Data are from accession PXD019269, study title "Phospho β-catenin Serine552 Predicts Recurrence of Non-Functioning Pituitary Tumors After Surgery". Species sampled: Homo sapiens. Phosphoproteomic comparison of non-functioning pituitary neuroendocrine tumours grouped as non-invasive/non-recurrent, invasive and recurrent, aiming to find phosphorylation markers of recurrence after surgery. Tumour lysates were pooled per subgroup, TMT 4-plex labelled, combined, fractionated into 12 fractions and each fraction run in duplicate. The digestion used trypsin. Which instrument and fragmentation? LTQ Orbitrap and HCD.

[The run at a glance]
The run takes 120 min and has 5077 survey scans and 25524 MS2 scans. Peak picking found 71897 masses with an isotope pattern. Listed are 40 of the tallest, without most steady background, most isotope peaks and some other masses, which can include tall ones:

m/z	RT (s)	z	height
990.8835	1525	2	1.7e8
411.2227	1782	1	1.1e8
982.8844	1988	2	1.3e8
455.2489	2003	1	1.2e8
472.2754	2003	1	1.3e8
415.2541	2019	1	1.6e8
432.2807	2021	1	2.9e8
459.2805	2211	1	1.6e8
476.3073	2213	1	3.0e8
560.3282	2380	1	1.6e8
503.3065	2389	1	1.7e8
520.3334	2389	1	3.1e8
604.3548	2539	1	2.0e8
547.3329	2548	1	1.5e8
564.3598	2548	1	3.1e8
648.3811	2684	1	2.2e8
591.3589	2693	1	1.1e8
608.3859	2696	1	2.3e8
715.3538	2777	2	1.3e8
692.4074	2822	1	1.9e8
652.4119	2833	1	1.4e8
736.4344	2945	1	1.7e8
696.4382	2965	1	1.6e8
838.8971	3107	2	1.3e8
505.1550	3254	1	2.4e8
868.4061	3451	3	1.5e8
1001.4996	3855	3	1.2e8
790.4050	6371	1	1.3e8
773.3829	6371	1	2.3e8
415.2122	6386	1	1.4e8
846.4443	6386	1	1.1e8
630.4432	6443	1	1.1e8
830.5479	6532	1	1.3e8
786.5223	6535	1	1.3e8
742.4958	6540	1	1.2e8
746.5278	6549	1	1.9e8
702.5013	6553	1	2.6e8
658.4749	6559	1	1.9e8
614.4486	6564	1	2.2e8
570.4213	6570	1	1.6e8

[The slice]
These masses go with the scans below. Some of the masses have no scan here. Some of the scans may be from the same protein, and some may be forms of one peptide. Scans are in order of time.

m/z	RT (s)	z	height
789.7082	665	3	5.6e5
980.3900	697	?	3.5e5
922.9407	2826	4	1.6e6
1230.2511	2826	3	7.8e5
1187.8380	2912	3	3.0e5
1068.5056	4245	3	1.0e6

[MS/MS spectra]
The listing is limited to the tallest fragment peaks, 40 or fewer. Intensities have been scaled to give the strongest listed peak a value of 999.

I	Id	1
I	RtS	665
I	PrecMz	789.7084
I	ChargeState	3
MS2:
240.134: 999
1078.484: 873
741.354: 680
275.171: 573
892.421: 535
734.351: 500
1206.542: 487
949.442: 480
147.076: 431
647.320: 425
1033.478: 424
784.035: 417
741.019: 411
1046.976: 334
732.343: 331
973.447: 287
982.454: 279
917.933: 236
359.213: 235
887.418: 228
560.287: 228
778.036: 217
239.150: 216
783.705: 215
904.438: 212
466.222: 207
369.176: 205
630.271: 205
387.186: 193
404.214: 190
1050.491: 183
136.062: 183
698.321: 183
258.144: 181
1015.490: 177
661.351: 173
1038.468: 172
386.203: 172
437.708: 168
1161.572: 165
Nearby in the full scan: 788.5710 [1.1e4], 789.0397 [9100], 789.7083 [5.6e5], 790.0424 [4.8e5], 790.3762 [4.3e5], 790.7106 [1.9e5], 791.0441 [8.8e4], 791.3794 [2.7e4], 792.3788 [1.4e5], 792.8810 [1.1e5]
Peptide: (tmt)-EGSRSMMGEREGQHYPER with an M+2 precursor
Certainty: 60%
Labelled peaks: 892.421: b14-H2O++; 359.213: b1

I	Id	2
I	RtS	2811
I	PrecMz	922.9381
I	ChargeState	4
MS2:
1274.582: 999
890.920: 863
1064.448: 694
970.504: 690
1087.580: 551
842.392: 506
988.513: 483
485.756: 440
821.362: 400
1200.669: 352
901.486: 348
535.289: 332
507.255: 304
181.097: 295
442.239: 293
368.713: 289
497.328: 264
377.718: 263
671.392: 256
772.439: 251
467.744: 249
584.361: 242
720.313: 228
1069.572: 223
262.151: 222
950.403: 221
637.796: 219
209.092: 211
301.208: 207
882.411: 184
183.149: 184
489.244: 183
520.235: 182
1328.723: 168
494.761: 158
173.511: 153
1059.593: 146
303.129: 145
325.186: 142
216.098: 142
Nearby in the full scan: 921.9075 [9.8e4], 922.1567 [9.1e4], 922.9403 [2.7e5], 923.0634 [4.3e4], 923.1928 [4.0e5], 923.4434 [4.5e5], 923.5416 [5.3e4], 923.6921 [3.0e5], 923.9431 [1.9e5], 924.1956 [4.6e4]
Peptide: (tmt)-APVSSTESVIQSNT(ph)PTPPPSQPLNETAEEESR
Certainty: 55%
Other possibilities: (tmt)-APVSSTESVIQSNTPT(ph)PPPSQPLNETAEEESR, 30%; (tmt)-APVSSTESVIQS(ph)NTPTPPPSQPLNETAEEESR, 15%
Labelled peaks under the best match: 1274.582: y11; 890.920: y16++; 1064.448: y9; 970.504: b8-H2O; 1087.580: b9; 842.392: y15++; 988.513: b8; 821.362: y7; 1200.669: b10; 901.486: b7; 507.255: int(PPPSQ); 497.328: b3; 671.392: b5; 772.439: b6; 584.361: b4; 720.313: y6; 1069.572: b9-H2O; 262.151: y2; 950.403: y8; 637.796: y11++; 301.208: b1; 882.411: y16-NH3++; 520.235: y4; 1328.723: b11; 1059.593: a9; 325.186: int(PLN); 216.098: int(QS)

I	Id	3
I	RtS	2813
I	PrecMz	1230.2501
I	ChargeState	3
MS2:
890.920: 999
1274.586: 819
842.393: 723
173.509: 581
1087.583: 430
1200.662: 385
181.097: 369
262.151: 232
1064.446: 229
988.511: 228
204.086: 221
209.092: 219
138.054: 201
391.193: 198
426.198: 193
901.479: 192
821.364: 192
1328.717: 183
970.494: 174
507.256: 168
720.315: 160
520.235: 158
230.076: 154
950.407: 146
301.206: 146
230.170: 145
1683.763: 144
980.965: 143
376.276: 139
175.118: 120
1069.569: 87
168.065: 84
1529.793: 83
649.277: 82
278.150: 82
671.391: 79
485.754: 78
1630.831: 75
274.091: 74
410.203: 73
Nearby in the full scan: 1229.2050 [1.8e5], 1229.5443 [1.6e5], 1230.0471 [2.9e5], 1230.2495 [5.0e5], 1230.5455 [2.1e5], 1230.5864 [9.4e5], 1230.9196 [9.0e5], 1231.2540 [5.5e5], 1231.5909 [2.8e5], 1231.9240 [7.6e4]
Peptide: (tmt)-APVSSTESVIQSNTPT(ph)PPPSQPLNETAEEESR
Certainty: 98%
Labelled peaks: 890.920: y16++; 1274.586: y11; 842.393: y15++; 1087.583: b9; 1200.662: b10; 262.151: y2; 1064.446: y9; 988.511: b8; 391.193: y3; 901.479: b7; 821.364: y7; 1328.717: b11; 970.494: b8-H2O; 507.256: int(PPPSQ); 720.315: y6; 520.235: y4; 950.407: y8; 301.206: b1; 230.170: whole tag; 1683.763: y15; 980.965: y18-H3PO4++; 175.118: y1; 1069.569: b9-H2O; 1529.793: b13; 649.277: y5; 671.391: b5; 1630.831: b14; 410.203: int(PPSQ)

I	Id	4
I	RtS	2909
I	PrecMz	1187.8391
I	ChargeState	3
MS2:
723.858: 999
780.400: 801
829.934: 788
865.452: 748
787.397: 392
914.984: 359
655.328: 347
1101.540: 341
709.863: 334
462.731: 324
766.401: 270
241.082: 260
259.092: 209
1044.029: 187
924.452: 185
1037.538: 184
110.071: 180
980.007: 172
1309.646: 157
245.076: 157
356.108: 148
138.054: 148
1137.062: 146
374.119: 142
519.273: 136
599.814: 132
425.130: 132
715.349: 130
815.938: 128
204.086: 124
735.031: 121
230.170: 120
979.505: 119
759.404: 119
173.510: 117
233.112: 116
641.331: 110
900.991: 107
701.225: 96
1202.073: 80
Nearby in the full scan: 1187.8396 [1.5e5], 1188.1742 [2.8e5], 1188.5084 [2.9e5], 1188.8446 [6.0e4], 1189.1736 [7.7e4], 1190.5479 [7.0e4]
Peptide: (tmt)-C(cam)GSGPVHISGQHLVAVEEDAES(ph)EDEEEEDV
Certainty: 90%
Labelled peaks: 723.858: b12++; 780.400: b13++; 829.934: b14++; 865.452: b15++; 787.397: b6; 914.984: b16++; 655.328: b11++; 1101.540: b19++; 462.731: b7++; 241.082: int(EE-H2O); 259.092: int(EE); 1044.029: b18++; 924.452: b7; 1037.538: b8; 110.071: imm(H); 980.007: b17++ iso1; 1309.646: b11; 245.076: int(ED); 356.108: int(EED-H2O); 1137.062: b20++; 374.119: int(EED); 519.273: b8++; 715.349: b12-NH3++; 230.170: whole tag; 979.505: b17++; 759.404: a6; 233.112: y2

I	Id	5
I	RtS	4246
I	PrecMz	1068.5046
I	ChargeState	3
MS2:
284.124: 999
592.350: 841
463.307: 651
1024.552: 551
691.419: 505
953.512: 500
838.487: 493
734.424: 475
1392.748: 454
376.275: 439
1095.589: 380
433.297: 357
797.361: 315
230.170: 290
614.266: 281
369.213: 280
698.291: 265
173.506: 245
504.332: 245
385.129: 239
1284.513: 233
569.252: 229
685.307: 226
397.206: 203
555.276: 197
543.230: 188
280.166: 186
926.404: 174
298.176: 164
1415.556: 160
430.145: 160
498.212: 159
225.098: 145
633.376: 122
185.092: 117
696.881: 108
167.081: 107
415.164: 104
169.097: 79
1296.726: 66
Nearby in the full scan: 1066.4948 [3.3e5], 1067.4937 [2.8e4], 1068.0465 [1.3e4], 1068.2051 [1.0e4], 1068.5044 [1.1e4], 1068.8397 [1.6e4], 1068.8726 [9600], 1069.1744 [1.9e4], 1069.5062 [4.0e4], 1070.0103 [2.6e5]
Peptide: none found

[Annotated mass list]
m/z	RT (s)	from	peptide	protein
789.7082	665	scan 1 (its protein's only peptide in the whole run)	(tmt)-EGSRSMMGEREGQHYPER with an M+2 precursor (uncertain)	SAFB, if the peptide is right (rests on one peptide)
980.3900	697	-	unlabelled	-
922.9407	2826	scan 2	(tmt)-APVSSTESVIQSNT(ph)PTPPPSQPLNETAEEESR (site uncertain)	EML4
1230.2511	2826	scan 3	(tmt)-APVSSTESVIQSNTPT(ph)PPPSQPLNETAEEESR	EML4
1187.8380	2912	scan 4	(tmt)-C(cam)GSGPVHISGQHLVAVEEDAES(ph)EDEEEEDV	NPM1
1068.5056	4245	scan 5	unlabelled	-